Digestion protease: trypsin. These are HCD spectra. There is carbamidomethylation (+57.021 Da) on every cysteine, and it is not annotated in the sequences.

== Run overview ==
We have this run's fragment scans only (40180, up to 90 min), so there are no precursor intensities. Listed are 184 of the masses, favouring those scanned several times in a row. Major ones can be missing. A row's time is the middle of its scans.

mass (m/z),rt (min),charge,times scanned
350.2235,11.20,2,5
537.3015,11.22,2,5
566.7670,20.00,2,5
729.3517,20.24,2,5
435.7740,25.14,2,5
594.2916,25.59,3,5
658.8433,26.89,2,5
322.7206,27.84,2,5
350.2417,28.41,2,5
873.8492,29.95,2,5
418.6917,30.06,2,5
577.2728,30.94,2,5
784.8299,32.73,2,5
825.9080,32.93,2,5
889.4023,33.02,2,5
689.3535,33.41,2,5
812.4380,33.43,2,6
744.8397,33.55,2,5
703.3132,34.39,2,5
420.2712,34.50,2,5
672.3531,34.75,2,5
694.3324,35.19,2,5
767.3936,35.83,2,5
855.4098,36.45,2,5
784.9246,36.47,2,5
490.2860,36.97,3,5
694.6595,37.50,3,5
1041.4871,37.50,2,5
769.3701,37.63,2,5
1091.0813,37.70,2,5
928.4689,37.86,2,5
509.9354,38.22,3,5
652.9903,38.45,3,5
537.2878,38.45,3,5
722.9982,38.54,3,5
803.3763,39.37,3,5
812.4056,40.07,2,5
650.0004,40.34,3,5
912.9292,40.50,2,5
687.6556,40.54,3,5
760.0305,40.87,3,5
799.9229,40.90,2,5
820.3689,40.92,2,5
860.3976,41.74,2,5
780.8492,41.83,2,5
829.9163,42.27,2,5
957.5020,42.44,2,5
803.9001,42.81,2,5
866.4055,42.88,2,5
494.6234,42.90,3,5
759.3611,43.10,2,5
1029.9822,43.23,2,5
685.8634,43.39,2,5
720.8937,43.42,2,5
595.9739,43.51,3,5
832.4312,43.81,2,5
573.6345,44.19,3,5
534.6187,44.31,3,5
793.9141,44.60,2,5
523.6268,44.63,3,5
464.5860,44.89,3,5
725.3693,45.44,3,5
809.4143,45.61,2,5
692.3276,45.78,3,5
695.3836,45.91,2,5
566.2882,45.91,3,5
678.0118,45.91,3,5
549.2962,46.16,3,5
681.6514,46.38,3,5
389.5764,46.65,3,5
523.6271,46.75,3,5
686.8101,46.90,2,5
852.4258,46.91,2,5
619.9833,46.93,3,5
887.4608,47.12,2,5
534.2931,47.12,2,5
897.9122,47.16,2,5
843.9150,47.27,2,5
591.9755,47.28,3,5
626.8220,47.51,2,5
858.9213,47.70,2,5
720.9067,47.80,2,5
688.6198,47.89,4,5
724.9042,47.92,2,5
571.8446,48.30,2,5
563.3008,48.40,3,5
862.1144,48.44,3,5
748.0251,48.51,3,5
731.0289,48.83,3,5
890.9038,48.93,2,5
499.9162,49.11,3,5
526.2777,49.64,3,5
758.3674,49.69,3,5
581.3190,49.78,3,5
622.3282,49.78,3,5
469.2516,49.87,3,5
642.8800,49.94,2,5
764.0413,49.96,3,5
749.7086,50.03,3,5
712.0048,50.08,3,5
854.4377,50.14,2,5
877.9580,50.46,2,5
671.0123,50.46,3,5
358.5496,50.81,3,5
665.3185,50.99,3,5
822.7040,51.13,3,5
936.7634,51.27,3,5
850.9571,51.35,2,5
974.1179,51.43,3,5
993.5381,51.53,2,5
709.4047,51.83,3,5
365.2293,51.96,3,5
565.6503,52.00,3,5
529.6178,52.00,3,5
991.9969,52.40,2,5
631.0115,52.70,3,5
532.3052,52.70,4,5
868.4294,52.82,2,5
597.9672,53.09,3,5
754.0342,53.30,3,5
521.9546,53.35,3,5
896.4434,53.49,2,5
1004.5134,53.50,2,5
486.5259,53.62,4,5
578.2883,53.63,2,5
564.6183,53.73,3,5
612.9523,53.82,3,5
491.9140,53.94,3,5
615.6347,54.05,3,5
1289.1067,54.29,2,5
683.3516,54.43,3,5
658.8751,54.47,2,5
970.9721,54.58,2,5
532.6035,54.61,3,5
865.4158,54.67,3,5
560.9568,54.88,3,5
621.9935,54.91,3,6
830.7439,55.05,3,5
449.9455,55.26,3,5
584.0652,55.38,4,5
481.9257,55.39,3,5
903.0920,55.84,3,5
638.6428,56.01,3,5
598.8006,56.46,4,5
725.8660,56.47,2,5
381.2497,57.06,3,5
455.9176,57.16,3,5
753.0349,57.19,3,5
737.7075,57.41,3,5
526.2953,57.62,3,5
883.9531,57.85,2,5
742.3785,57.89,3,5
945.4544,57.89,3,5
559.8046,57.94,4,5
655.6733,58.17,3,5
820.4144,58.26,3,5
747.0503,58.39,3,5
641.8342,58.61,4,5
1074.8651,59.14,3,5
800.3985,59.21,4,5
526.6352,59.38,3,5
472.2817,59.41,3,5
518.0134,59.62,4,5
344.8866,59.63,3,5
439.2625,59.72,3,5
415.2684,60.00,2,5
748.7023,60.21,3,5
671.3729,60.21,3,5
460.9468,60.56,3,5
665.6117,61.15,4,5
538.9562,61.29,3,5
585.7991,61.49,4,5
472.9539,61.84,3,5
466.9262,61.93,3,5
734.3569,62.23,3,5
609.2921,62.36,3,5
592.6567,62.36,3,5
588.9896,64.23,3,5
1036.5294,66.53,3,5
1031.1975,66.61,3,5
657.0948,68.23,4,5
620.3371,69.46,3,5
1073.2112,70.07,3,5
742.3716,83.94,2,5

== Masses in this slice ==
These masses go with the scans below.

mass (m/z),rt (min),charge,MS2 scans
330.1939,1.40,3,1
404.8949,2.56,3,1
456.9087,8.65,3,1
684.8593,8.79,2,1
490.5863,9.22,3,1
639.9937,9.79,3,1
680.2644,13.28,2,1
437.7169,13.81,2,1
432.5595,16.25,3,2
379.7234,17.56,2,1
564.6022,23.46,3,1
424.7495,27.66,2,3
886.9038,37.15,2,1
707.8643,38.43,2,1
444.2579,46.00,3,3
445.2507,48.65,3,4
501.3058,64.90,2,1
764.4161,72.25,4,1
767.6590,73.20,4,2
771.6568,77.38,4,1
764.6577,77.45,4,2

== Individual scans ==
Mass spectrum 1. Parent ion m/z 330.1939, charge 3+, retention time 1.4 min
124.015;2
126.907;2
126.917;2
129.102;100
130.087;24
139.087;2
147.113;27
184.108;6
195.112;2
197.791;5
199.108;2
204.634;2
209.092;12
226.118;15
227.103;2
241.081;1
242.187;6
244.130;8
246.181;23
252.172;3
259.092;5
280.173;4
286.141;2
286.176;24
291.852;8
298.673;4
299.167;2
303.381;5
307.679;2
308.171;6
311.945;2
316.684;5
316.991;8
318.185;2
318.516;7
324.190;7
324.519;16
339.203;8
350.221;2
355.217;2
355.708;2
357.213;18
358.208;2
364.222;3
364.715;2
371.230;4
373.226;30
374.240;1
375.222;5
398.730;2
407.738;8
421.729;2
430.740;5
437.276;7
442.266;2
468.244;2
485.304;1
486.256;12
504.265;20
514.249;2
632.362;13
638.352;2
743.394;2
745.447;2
Assignments: 129.102 (y1-H2O), 130.087 (y1-NH3), 147.113 (y1), 226.118 (b2-H2O), 227.103 (b2-NH3), 244.130 (b2), 246.181 (y2), 298.673 (b5-H2O^2+), 299.167 (b5-NH3^2+), 307.679 (b5^2+), 308.171 (y5-NH3^2+), 316.684 (y5^2+), 324.190 (parent-H2O^3+), 324.519 (parent-NH3^3+), 339.203 (b3-H2O), 357.213 (b3), 364.222 (y6-H2O^2+), 364.715 (y6-NH3^2+), 371.230 (LEK internal), 373.226 (y6^2+), 375.222 (y3), 430.740 (y7^2+), 468.244 (b4-H2O), 485.304 (y4-H2O), 486.256 (b4), 632.362 (y5), 743.394 (b6), 745.447 (y6)
Putative peptide: KDLEKEVK
Certainty: 0.45
Also possible: KDIEKEVK (0.45); KDIKEDIK (0.05)

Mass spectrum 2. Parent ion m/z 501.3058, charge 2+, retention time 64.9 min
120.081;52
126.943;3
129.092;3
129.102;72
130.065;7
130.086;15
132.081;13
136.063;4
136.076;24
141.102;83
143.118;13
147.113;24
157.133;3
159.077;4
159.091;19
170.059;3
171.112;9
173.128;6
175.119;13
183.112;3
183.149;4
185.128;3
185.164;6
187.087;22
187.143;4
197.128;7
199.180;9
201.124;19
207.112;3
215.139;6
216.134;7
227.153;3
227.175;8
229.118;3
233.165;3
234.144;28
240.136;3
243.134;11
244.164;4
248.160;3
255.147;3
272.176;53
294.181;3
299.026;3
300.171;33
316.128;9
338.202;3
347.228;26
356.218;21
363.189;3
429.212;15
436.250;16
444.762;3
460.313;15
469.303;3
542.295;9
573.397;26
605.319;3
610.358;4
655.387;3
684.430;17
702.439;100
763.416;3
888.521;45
Assignments: 129.102 (y1-H2O), 130.086 (y1-NH3), 147.113 (y1), 159.091 (Imm-W), 173.128 (LS-CO internal), 183.112 (LS-H2O internal), 199.180 (LL-CO internal), 201.124 (LS internal), 215.139 (EL-CO internal), 216.134 (y2-H2O), 227.175 (LL internal), 234.144 (y2), 243.134 (EL internal), 272.176 (a2), 300.171 (b2), 316.128 (WE internal), 347.228 (y3), 356.218 (ELL internal), 429.212 (b3), 436.250 (y7-NH3^2+), 444.762 (y7^2+), 460.313 (y4), 469.303 (ELLL internal), 542.295 (b4), 573.397 (y5), 655.387 (b5), 684.430 (y6-H2O), 702.439 (y6), 888.521 (y7)
Putative peptide: LWELLLSK
Certainty: 0.99

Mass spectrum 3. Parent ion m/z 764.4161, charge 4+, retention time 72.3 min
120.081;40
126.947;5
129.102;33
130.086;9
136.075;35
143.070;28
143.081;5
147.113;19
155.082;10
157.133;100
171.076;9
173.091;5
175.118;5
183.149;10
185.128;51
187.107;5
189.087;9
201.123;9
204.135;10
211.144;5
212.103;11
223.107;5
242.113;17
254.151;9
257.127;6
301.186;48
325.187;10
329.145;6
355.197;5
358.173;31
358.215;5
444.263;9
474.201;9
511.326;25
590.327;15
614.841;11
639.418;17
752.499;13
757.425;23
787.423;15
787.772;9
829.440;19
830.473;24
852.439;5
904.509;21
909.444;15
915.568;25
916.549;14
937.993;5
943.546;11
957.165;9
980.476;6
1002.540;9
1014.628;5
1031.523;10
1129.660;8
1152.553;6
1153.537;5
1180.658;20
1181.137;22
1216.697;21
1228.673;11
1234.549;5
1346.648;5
Assignments: 120.081 (Imm-F), 129.102 (y1-H2O), 130.086 (y1-NH3), 136.075 (Imm-Y), 147.113 (y1), 155.082 (PG internal), 157.133 (a2), 183.149 (PL-CO internal), 185.128 (b2), 187.107 (y2-NH3), 201.123 (LS internal), 204.135 (y2), 211.144 (PL internal), 254.151 (b3-H2O), 301.186 (y3), 358.215 (PFI internal), 511.326 (y5), 639.418 (y6), 752.499 (y7), 909.444 (b16-H2O^2+), 915.568 (y8), 1014.628 (y9), 1129.660 (y10), 1216.697 (y11)
Putative peptide: ALSDASYPFIKDIDWLSDVYLKPLPGK via the M+3 peak
Certainty: 0.90

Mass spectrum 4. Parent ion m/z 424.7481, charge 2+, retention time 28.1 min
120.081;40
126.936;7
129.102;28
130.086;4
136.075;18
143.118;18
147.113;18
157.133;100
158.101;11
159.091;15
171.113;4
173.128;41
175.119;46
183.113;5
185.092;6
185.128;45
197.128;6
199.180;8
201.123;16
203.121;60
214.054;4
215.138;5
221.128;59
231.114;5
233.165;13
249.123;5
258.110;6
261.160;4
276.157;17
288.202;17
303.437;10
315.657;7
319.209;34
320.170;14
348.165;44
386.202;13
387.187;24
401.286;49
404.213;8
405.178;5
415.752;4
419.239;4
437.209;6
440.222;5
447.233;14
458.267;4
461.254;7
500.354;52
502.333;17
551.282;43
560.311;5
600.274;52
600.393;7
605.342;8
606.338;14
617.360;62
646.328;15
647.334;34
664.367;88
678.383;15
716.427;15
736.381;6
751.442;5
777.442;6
Assignments: 120.081 (Imm-F), 129.102 (y1-H2O), 130.086 (y1-NH3), 147.113 (y1), 157.133 (a2), 185.128 (b2), 276.157 (y2), 386.202 (y3-H2O), 387.187 (y3-NH3), 404.213 (y3), 405.178 (FQE internal), 551.282 (y4), 647.334 (y5-NH3), 664.367 (y5), 777.442 (y6)
Putative peptide: ALLFQEK
Certainty: 0.95

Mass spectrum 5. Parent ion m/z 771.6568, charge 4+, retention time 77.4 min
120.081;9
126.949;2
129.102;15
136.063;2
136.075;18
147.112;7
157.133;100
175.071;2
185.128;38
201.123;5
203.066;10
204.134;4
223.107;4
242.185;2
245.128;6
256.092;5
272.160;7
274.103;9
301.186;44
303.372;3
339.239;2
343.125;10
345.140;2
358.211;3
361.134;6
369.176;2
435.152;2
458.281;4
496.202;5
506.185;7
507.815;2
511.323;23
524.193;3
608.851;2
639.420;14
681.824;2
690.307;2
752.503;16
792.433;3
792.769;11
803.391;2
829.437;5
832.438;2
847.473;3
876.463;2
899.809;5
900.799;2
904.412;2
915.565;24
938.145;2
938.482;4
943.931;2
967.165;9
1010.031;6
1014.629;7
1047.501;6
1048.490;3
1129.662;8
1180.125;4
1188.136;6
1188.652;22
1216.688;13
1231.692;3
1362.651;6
Assignments: 120.081 (Imm-F), 129.102 (y1-H2O), 136.075 (Imm-Y), 147.112 (y1), 157.133 (a2), 175.071 (SD-CO internal), 185.128 (b2), 201.123 (LS internal), 203.066 (SD internal), 204.134 (y2), 242.185 (IK internal), 245.128 (PF internal), 256.092 (SDA-H2O internal), 272.160 (b3), 274.103 (SDA internal), 301.186 (y3), 339.239 (LKP internal), 358.211 (PFI internal), 361.134 (SDAS internal), 369.176 (b4-H2O), 458.281 (y8^2+), 507.815 (y9^2+), 511.323 (y5), 608.851 (y11^2+), 639.420 (y6), 690.307 (b7-H2O), 752.503 (y7), 792.769 (y20^3+), 899.809 (y23^3+), 915.565 (y8), 938.145 (y24^3+), 938.482 (y24^3+ M+1), 967.165 (y25^3+), 1010.031 (y17^2+), 1014.629 (y9), 1047.501 (b10-H2O), 1129.662 (y10), 1180.125 (y20-NH3^2+), 1188.652 (y20^2+), 1216.688 (y11)
Putative peptide: ALSDASYPFIKDIDW[Dioxidation]LSDVYLKPLPGK
Certainty: 0.80

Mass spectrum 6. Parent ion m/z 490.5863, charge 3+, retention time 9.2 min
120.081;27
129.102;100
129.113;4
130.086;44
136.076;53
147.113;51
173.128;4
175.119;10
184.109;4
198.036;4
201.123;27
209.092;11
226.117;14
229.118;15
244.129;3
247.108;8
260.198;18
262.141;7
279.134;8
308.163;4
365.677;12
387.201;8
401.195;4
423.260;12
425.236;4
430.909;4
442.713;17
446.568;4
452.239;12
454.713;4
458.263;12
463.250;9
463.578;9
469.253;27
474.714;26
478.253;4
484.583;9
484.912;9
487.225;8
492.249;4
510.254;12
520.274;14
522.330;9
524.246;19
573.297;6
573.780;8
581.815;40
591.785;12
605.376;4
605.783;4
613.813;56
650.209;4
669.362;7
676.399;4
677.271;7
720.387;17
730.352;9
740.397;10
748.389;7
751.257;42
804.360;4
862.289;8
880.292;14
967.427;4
Assignments: 129.102 (y1-H2O), 129.113 (Imm-R), 130.086 (y1-NH3), 136.076 (Imm-Y), 147.113 (y1), 226.117 (b2-H2O), 244.129 (b2), 260.198 (y2), 308.163 (b5^2+), 365.677 (b6^2+), 401.195 (b7^2+), 423.260 (y3), 452.239 (y11^3+), 469.253 (parent-CH4SO^3+), 474.714 (b8^2+), 484.583 (parent-H2O^3+), 484.912 (parent-NH3^3+), 487.225 (TRND internal), 522.330 (y4), 524.246 (b9^2+), 581.815 (y10-CH4SO^2+), 605.783 (b10^2+), 613.813 (y10^2+), 669.362 (y5), 676.399 (y6-CH4SO), 730.352 (b6), 740.397 (y6)
Putative peptide: DKTRNDAM[Oxidation]VYLK
Certainty: 0.99

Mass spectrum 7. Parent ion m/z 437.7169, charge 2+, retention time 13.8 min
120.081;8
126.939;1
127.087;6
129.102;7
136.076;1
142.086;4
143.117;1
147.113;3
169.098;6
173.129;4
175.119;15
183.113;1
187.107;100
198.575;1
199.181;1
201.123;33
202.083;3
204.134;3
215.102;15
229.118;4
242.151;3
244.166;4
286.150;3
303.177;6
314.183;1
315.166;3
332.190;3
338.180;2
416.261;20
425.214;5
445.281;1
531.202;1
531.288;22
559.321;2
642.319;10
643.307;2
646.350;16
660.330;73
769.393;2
Assignments: 175.119 (y1), 187.107 (a2), 201.123 (VE-CO internal), 215.102 (b2), 229.118 (VE internal), 242.151 (LQ internal), 286.150 (y2-NH3), 303.177 (y2), 416.261 (y3), 531.288 (y4), 642.319 (y5-H2O), 643.307 (y5-NH3), 660.330 (y5)
Putative peptide: DVEDLQR
Certainty: 0.99

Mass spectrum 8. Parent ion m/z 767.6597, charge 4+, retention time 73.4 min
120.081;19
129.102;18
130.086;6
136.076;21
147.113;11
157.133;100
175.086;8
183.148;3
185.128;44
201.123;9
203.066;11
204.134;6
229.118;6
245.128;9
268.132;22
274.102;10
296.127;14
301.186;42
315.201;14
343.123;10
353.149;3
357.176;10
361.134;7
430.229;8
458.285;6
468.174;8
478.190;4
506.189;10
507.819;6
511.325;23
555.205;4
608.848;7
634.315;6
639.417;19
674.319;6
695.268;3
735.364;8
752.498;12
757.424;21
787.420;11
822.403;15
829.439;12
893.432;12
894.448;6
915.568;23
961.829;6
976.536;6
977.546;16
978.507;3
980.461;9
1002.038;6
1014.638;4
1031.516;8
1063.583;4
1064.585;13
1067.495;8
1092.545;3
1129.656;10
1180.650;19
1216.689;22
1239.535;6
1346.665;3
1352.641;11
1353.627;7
Assignments: 120.081 (Imm-F), 129.102 (y1-H2O), 130.086 (y1-NH3), 136.076 (Imm-Y), 147.113 (y1), 157.133 (a2), 185.128 (b2), 201.123 (LS internal), 203.066 (SD internal), 204.134 (y2), 229.118 (DI internal), 245.128 (PF internal), 274.102 (SDA internal), 301.186 (y3), 361.134 (SDAS internal), 458.285 (y8^2+), 507.819 (y9^2+), 511.325 (y5), 608.848 (y11^2+), 639.417 (y6), 752.498 (y7), 757.424 (y13-H2O^2+), 915.568 (y8), 961.829 (y25^3+), 1002.038 (y17^2+), 1014.638 (y9), 1129.656 (y10), 1180.650 (y20^2+), 1216.689 (y11)
Putative peptide: ALSDASYPFIKDIDW[Oxidation]LSDVYLKPLPGK
Certainty: 0.65

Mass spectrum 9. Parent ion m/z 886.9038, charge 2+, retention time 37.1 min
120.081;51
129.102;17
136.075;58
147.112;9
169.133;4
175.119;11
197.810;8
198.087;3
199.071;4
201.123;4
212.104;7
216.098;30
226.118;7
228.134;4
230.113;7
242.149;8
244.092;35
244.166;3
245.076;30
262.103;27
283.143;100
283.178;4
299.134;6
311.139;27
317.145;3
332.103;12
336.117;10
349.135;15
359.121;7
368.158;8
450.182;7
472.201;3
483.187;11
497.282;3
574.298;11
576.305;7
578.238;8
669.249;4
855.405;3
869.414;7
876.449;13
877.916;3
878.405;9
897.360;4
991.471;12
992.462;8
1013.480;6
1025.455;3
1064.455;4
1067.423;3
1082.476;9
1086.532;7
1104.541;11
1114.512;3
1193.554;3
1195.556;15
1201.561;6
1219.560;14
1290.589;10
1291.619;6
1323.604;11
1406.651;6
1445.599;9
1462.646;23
Assignments: 120.081 (Imm-F), 136.075 (Imm-Y), 198.087 (SQ-H2O internal), 212.104 (QT-H2O internal), 216.098 (SQ internal), 230.113 (QT internal), 242.149 (IQ internal), 244.092 (y2-H2O), 245.076 (y2-NH3), 262.103 (y2), 283.143 (a2), 299.134 (QTS-H2O internal), 311.139 (b2), 317.145 (QTS internal), 332.103 (y3-NH3), 336.117 (YGD internal), 349.135 (y3), 359.121 (GDAD internal), 368.158 (b3), 450.182 (y4), 483.187 (b4), 578.238 (y5), 669.249 (b6), 876.449 (y8), 897.360 (b8), 991.471 (y9), 1025.455 (b9), 1064.455 (b10-H2O), 1082.476 (b10), 1086.532 (y10-H2O), 1104.541 (y10), 1195.556 (b11), 1201.561 (y11-H2O), 1219.560 (y11), 1323.604 (b12), 1406.651 (b13-H2O), 1462.646 (y14)
Putative peptide: FYGDADLDKGIQTSQD
Certainty: 0.99

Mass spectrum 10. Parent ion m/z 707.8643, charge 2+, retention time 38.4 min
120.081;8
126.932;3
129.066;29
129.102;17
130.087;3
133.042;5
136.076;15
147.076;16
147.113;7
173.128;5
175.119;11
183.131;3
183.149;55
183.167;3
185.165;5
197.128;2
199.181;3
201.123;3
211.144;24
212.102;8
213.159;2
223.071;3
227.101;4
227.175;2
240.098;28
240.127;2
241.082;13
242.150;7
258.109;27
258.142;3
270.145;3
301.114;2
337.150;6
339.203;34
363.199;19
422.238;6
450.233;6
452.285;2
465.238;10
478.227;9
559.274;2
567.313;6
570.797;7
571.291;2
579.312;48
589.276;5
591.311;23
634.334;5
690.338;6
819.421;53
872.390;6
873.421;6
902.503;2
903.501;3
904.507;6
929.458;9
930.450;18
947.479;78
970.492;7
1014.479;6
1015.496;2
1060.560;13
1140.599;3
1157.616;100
Assignments: 175.119 (y1), 183.149 (PI-CO internal), 211.144 (PI internal), 240.098 (b2-H2O), 241.082 (b2-NH3), 242.150 (IQ internal), 258.109 (b2), 337.150 (b3-H2O), 339.203 (QPI internal), 363.199 (y3), 450.233 (b4-H2O), 452.285 (PIQI internal), 465.238 (y8-H2O^2+), 478.227 (y4), 567.313 (PIQID internal), 570.797 (y10-NH3^2+), 579.312 (y10^2+), 591.311 (y5), 634.334 (y11-H2O^2+), 819.421 (y7), 930.450 (y8-NH3), 947.479 (y8), 1060.560 (y9), 1140.599 (y10-NH3), 1157.616 (y10)
Putative peptide: EQPIQIDLDTSR
Certainty: 0.99

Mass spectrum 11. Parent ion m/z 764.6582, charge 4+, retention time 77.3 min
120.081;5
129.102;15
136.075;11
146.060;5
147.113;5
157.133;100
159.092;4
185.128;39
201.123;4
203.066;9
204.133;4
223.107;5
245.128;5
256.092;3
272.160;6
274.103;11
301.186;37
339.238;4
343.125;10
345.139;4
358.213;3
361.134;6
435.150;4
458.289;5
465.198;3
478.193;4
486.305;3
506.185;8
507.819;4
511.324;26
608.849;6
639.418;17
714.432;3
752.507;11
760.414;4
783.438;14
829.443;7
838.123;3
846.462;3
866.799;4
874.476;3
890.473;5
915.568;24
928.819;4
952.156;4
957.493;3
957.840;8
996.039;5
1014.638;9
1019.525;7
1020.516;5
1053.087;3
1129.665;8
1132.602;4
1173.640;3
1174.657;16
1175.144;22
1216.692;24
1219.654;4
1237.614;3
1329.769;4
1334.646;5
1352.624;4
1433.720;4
Assignments: 120.081 (Imm-F), 129.102 (y1-H2O), 136.075 (Imm-Y), 147.113 (y1), 157.133 (a2), 159.092 (Imm-W), 185.128 (b2), 201.123 (LS internal), 203.066 (SD internal), 204.133 (y2), 245.128 (PF internal), 256.092 (SDA-H2O internal), 272.160 (b3), 274.103 (SDA internal), 301.186 (y3), 339.238 (LKP internal), 358.213 (PFI internal), 361.134 (SDAS internal), 458.289 (y8^2+), 465.198 (SDVY internal), 486.305 (PFIK internal), 507.819 (y9^2+), 511.324 (y5), 608.849 (y11^2+), 639.418 (y6), 752.507 (y7), 760.414 (parent-NH3^4+), 783.438 (y20^3+), 866.799 (y22^3+), 874.476 (y15^2+), 890.473 (y23^3+), 915.568 (y8), 928.819 (y24^3+), 957.840 (y25^3+), 996.039 (y17^2+), 1014.638 (y9), 1129.665 (y10), 1174.657 (y20^2+), 1216.692 (y11), 1329.769 (y12)
Putative peptide: ALSDASYPFIKDIDW[Trp->Kynurenin]LSDVYLKPLPGK
Certainty: 0.85

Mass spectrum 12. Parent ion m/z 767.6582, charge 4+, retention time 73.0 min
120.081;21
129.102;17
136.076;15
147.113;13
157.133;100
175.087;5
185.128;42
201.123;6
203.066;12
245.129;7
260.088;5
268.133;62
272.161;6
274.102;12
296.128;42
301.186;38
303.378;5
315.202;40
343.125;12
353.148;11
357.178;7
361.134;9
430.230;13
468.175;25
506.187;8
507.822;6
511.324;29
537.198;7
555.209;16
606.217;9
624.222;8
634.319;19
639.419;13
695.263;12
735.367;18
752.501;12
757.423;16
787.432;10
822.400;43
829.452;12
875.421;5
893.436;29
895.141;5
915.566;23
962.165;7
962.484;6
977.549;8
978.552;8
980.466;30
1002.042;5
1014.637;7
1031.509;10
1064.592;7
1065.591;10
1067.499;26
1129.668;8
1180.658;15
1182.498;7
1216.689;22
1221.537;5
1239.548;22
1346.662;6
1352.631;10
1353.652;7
Relative to scan 11, the neutral mass is about 12.00 Da heavier. Shared peaks include scan 11's y5, y6, y7, y8, y9, y9^2+, y10 and y11. Shifted by that mass, divided by the ion's charge: that scan's y17^2+ to 1002.042, y20^2+ to 1180.658, y20^3+ to 787.432.
Assignments: 120.081 (Imm-F), 129.102 (y1-H2O), 136.076 (Imm-Y), 147.113 (y1), 157.133 (a2), 185.128 (b2), 272.161 (b3), 274.102 (SDA internal), 301.186 (y3), 361.134 (SDAS internal), 507.822 (y9^2+), 511.324 (y5), 639.419 (y6), 752.501 (y7), 757.423 (y13-H2O^2+), 787.432 (y20^3+), 915.566 (y8), 1002.042 (y17^2+), 1014.637 (y9), 1129.668 (y10), 1180.658 (y20^2+), 1216.689 (y11)
Putative peptide: ALSDASYPFIKDIDW[Oxidation]LSDVYLKPLPGK
Certainty: 0.65

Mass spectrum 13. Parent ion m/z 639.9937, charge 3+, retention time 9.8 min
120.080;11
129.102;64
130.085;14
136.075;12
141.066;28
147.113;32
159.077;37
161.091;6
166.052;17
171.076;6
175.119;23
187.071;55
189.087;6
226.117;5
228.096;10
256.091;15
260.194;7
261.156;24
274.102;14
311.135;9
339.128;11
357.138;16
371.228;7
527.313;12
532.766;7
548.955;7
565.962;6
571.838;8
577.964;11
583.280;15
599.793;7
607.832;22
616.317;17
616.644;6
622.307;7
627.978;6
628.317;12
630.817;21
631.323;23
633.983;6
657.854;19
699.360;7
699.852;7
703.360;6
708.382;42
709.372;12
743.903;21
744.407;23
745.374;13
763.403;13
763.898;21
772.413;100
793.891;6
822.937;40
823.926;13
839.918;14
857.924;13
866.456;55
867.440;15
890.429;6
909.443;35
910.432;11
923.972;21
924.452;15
Assignments: 129.102 (y1-H2O), 130.085 (y1-NH3), 147.113 (y1), 159.077 (a2), 161.091 (ST-CO internal), 171.076 (ST-H2O internal), 187.071 (b2), 189.087 (ST internal), 256.091 (b3-H2O), 261.156 (y2), 274.102 (b3), 357.138 (b4-H2O), 371.228 (LKE internal), 571.838 (y10^2+), 616.317 (y18^3+), 633.983 (parent-H2O^3+), 657.854 (y12^2+), 708.382 (y13^2+), 743.903 (y14^2+), 744.407 (y14^2+ M+1), 763.403 (y15-H2O^2+), 763.898 (y15-NH3^2+), 772.413 (y15^2+), 822.937 (y16^2+), 866.456 (y17^2+), 923.972 (y18^2+)
Putative peptide: ADSTGATGDRLKEGANINK
Certainty: 0.99

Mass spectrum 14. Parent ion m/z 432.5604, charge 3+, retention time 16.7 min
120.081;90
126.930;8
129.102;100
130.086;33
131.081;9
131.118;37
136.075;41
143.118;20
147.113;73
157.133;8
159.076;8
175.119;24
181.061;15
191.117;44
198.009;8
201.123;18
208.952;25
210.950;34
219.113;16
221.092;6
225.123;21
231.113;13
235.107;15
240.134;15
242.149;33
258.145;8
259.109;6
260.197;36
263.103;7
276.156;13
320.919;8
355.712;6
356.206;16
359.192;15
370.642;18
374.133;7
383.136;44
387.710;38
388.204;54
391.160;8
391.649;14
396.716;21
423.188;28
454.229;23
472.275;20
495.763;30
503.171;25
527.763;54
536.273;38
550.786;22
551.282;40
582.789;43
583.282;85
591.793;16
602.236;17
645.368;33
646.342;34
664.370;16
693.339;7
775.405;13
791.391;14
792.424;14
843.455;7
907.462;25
Assignments: 120.081 (Imm-F), 129.102 (y1-H2O), 130.086 (y1-NH3), 147.113 (y1), 225.123 (b2-NH3), 235.107 (FD-CO internal), 242.149 (b2), 258.145 (y2-H2O), 263.103 (FD internal), 276.156 (y2), 359.192 (y3-CH4SO), 387.710 (y6-H2O^2+), 388.204 (y6-NH3^2+), 391.160 (QFD internal), 396.716 (y6^2+), 423.188 (y3), 454.229 (y7^2+), 472.275 (y4-CH4SO), 495.763 (y8-CH4SO^2+), 527.763 (y8^2+), 536.273 (y4), 582.789 (y9-H2O^2+), 583.282 (y9-NH3^2+), 591.793 (y9^2+), 664.370 (y5), 775.405 (y6-NH3), 792.424 (y6), 843.455 (y7-CH4SO), 907.462 (y7)
Putative peptide: IQFDQKIM[Oxidation]EK
Certainty: 0.99

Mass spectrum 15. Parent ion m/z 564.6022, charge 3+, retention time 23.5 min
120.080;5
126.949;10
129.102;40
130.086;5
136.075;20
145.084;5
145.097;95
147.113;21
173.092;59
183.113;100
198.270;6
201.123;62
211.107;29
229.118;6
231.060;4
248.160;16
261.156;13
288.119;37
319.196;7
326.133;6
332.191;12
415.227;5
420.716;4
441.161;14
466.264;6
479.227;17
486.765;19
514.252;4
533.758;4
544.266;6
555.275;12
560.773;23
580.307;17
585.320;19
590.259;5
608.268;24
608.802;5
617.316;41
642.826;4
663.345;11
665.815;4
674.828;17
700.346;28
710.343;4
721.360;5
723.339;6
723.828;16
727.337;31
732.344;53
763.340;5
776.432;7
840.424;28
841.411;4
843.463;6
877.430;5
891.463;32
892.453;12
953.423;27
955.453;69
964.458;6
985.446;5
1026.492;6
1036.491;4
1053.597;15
Assignments: -
Putative peptide: unassigned

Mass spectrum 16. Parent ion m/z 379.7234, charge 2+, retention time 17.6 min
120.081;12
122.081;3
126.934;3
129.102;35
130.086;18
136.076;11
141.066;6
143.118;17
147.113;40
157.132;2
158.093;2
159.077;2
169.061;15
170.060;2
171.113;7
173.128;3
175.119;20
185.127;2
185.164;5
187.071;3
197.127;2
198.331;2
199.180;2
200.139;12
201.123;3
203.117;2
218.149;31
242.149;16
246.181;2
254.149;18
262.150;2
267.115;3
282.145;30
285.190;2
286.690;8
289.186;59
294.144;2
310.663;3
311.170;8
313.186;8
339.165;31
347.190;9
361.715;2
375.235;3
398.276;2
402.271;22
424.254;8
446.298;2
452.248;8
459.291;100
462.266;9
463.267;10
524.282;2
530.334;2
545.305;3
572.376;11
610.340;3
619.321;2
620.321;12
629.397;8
Assignments: 129.102 (y1-H2O), 130.086 (y1-NH3), 143.118 (GL-CO internal), 147.113 (y1), 157.132 (LA-CO internal), 159.077 (a2), 169.061 (b2-H2O), 171.113 (GL internal), 185.127 (LA internal), 187.071 (b2), 200.139 (y2-H2O), 201.123 (y2-NH3), 218.149 (y2), 242.149 (GLA internal), 282.145 (b3-H2O), 286.690 (y6^2+), 289.186 (y3), 313.186 (GLAA internal), 339.165 (b4-H2O), 402.271 (y4), 452.248 (b5-H2O), 459.291 (y5), 572.376 (y6), 629.397 (y7)
Putative peptide: EGLGLAAK
Certainty: 0.99

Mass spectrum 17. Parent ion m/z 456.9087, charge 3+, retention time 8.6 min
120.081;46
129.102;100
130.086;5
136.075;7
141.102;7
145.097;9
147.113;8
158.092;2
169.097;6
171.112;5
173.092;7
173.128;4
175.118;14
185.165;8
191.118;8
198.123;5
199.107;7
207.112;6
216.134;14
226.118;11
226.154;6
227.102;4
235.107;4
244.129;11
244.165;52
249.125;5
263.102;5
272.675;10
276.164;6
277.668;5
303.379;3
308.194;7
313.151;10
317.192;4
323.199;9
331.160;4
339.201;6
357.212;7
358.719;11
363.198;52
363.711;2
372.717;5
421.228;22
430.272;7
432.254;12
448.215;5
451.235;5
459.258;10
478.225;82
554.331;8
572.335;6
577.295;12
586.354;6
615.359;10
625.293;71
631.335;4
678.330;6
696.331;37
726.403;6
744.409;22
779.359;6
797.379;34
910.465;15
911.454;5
Assignments: 120.081 (Imm-F), 145.097 (TA-CO internal), 158.092 (y1-NH3), 173.092 (TA internal), 175.118 (y1), 198.123 (b2-H2O), 199.107 (b2-NH3), 216.134 (b2), 235.107 (FD-CO internal), 244.129 (KD internal), 263.102 (FD internal), 276.164 (y2), 277.668 (b5-H2O^2+), 313.151 (y5^2+), 331.160 (b3), 357.212 (DKI internal), 363.198 (y3), 363.711 (b7-H2O^2+), 372.717 (b7^2+), 451.235 (parent-NH3^3+), 459.258 (b4), 478.225 (y4), 554.331 (b5-H2O), 572.335 (b5), 577.295 (y10^2+), 625.293 (y5), 696.331 (y6), 797.379 (y7), 910.465 (y8)
Putative peptide: SKDKITAFDSTR
Certainty: 0.99

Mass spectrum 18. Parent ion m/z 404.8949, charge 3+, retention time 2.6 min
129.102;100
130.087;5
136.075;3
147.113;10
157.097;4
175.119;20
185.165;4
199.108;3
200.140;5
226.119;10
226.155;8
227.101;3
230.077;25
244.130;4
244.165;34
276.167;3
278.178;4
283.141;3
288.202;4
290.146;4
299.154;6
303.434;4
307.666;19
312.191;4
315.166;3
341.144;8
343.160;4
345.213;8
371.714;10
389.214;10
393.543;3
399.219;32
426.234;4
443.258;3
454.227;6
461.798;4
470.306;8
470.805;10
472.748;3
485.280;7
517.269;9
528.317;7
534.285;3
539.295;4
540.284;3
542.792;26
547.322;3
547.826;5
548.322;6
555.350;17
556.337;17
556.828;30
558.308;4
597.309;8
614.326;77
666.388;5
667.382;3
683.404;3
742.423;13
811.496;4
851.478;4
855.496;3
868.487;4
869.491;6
Assignments: 175.119 (y1), 226.119 (b2-H2O), 226.155 (KP internal), 227.101 (b2-NH3), 230.077 (DN internal), 244.130 (b2), 290.146 (y2), 299.154 (y5-NH3^2+), 307.666 (y5^2+), 341.144 (b3-NH3), 343.160 (DNI internal), 371.714 (y6^2+), 389.214 (y3), 399.219 (parent-NH3^3+), 454.227 (b4-NH3), 485.280 (y8^2+), 517.269 (y4), 542.792 (y9^2+), 614.326 (y5), 742.423 (y6), 855.496 (y7)
Putative peptide: KDNIKPQVDR
Certainty: 0.99
Looks chimeric with: VGDKKQPLTPK/3 at m/z 404.24, with 147.113 (y1), 157.097 (b2), 244.165 (y2), 345.213 (y3), 528.317 (b5), 555.350 (y5), 683.404 (y6)

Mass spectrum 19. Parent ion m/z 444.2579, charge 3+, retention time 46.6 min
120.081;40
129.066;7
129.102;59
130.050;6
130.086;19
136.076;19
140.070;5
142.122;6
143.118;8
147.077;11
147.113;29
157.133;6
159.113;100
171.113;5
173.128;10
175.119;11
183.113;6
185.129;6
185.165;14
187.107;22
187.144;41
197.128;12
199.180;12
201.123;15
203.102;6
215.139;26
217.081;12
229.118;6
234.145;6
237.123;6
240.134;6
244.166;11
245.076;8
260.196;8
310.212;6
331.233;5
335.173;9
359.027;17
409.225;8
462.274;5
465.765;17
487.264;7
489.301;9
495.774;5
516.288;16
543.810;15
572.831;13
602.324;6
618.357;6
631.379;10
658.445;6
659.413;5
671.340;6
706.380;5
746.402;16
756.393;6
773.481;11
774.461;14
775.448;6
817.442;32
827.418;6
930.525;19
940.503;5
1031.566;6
Assignments: 129.102 (y1-H2O), 130.086 (y1-NH3), 147.113 (y1), 159.113 (a2), 187.107 (b2), 260.196 (y2), 409.225 (y7^2+), 465.765 (y8^2+), 516.288 (y9^2+), 572.831 (y10^2+), 631.379 (y5), 746.402 (y6), 817.442 (y7), 930.525 (y8), 940.503 (b9-NH3), 1031.566 (y9)
Putative peptide: SVLTLADEKNIK
Certainty: 0.99

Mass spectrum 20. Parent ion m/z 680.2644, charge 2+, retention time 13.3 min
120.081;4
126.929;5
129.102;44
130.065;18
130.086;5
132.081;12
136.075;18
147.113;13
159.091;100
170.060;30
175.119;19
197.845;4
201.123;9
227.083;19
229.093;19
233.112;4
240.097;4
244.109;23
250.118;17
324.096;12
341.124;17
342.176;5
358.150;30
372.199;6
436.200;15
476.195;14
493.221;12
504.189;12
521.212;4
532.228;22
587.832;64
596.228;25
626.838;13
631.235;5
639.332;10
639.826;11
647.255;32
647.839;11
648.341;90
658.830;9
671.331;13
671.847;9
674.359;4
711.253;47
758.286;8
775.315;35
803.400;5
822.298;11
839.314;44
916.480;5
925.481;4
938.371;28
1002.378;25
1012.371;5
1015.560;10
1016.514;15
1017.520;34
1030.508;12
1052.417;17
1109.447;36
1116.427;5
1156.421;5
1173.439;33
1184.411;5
Assignments: 136.075 (Imm-Y), 159.091 (Imm-W), 175.119 (y1), 244.109 (b2), 341.124 (b3-NH3), 358.150 (b3), 372.199 (y4-CH4SO), 436.200 (y4), 493.221 (a4), 504.189 (b4-NH3), 521.212 (b4), 532.228 (y5-CH4SO), 596.228 (y5), 647.255 (y6-CH4SO), 711.253 (y6), 775.315 (y7-CH4SO), 822.298 (y7-NH3), 839.314 (y7), 1002.378 (y8), 1052.417 (y9-CH4SO), 1109.447 (y10-CH4SO), 1116.427 (y9), 1156.421 (y10-NH3), 1173.439 (y10)
Putative peptide: WGNYQDCGGM[Oxidation]R
Certainty: 0.99

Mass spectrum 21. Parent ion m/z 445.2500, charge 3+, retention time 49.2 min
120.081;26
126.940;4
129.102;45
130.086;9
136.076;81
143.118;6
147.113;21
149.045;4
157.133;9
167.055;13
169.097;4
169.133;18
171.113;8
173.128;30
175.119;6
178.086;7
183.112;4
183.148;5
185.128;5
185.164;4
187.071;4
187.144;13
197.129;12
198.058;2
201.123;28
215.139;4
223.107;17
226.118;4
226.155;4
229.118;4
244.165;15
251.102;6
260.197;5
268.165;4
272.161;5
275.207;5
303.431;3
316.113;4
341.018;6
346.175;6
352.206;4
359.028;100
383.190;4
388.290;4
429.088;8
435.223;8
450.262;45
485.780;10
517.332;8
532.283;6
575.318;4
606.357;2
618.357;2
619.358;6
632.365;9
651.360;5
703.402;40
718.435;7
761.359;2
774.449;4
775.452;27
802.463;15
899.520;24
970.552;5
Assignments: 129.102 (y1-H2O), 130.086 (y1-NH3), 136.076 (Imm-Y), 143.118 (VA-CO internal), 147.113 (y1), 157.133 (LA-CO internal), 169.097 (AP internal), 169.133 (PV-CO internal), 171.113 (VA internal), 173.128 (SL-CO internal), 183.112 (SL-H2O internal), 185.128 (LA internal), 187.071 (AD internal), 197.129 (PV internal), 201.123 (SL internal), 223.107 (a2), 251.102 (b2), 268.165 (APV internal), 272.161 (SLA internal), 275.207 (y2), 316.113 (ADE internal), 346.175 (b3-H2O), 352.206 (y6^2+), 383.190 (PVAD internal), 388.290 (y3), 435.223 (b4), 450.262 (y8^2+), 485.780 (y9^2+), 517.332 (y4), 632.365 (y5), 703.402 (y6), 802.463 (y7), 899.520 (y8), 970.552 (y9)
Putative peptide: YSLAPVADELKK
Certainty: 0.99

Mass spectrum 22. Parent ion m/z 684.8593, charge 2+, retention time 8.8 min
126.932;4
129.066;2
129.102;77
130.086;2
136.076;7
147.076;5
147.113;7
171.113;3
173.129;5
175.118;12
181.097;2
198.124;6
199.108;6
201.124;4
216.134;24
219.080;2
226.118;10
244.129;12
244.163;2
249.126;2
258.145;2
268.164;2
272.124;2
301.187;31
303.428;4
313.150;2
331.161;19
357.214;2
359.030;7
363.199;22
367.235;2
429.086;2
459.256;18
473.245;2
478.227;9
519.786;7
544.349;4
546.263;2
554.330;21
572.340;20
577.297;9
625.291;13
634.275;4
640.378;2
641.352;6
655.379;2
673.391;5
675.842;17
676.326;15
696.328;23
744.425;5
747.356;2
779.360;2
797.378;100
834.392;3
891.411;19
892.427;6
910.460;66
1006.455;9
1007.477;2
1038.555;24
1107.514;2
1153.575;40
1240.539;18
Same neutral mass as scan 17, in a different charge state and at about the same time. The peaks in common include scan 17's y1, y3, y4, y5, y6, y7, y8 and y10^2+.
Assignments: 175.118 (y1), 198.124 (b2-H2O), 199.108 (b2-NH3), 216.134 (b2), 244.129 (KD internal), 313.150 (b3-H2O), 331.161 (b3), 357.214 (DKI internal), 363.199 (y3), 459.256 (b4), 478.227 (y4), 519.786 (y9^2+), 544.349 (a5), 554.330 (b5-H2O), 572.340 (b5), 577.297 (y10^2+), 625.291 (y5), 641.352 (y11^2+), 655.379 (b6-H2O), 673.391 (b6), 696.328 (y6), 744.425 (b7), 779.360 (y7-H2O), 797.378 (y7), 910.460 (y8), 1038.555 (y9), 1153.575 (y10)
Putative peptide: SKDKITAFDSTR
Certainty: 0.99

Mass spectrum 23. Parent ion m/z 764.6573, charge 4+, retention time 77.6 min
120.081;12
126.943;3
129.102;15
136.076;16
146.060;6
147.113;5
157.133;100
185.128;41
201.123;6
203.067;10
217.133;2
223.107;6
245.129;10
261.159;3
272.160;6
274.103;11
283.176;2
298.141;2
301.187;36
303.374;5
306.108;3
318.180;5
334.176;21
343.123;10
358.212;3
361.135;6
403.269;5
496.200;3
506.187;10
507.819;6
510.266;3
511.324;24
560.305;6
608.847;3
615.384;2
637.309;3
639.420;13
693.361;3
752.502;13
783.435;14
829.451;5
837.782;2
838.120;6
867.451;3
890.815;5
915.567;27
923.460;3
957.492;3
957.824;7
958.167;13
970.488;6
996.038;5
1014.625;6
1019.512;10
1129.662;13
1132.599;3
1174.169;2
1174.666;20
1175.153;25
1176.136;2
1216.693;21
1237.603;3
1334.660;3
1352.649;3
The same precursor as scan 11 and at about the same time. Shared peaks include scan 11's y9, y9^2+, y10, y11, y11^2+, y17^2+, y20^3+ and y25^3+.
Assignments: 120.081 (Imm-F), 129.102 (y1-H2O), 136.076 (Imm-Y), 147.113 (y1), 157.133 (a2), 185.128 (b2), 201.123 (LS internal), 203.067 (SD internal), 217.133 (PF-CO internal), 245.129 (PF internal), 261.159 (FI internal), 272.160 (b3), 274.103 (SDA internal), 283.176 (y3-H2O), 301.187 (y3), 306.108 (DW[Trp->Kynurenin] internal), 358.212 (PFI internal), 361.135 (SDAS internal), 507.819 (y9^2+), 511.324 (y5), 608.847 (y11^2+), 639.420 (y6), 752.502 (y7), 783.435 (y20^3+), 837.782 (y21^3+), 838.120 (y21^3+ M+1), 915.567 (y8), 957.824 (y25^3+), 958.167 (y25^3+ M+1), 996.038 (y17^2+), 1014.625 (y9), 1129.662 (y10), 1216.693 (y11)
Putative peptide: ALSDASYPFIKDIDW[Trp->Kynurenin]LSDVYLKPLPGK
Certainty: 0.80

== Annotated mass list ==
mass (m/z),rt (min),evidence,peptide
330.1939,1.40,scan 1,KDLEKEVK (I or L uncertain)
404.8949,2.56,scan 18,KDNIKPQVDR
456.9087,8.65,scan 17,SKDKITAFDSTR
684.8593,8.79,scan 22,SKDKITAFDSTR
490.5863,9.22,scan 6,DKTRNDAM[Oxidation]VYLK
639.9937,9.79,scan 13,ADSTGATGDRLKEGANINK
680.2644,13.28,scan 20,WGNYQDCGGM[Oxidation]R
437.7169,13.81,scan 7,DVEDLQR
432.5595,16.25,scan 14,IQFDQKIM[Oxidation]EK
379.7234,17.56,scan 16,EGLGLAAK
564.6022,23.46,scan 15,unknown
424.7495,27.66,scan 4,ALLFQEK
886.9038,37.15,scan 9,FYGDADLDKGIQTSQD
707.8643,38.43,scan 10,EQPIQIDLDTSR
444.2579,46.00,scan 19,SVLTLADEKNIK
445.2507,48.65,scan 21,YSLAPVADELKK
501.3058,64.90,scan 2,LWELLLSK
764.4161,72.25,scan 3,ALSDASYPFIKDIDWLSDVYLKPLPGK via the M+3 peak
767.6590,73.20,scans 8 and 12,ALSDASYPFIKDIDW[Oxidation]LSDVYLKPLPGK (uncertain)
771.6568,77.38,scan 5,ALSDASYPFIKDIDW[Dioxidation]LSDVYLKPLPGK (uncertain)
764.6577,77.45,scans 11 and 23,ALSDASYPFIKDIDW[Trp->Kynurenin]LSDVYLKPLPGK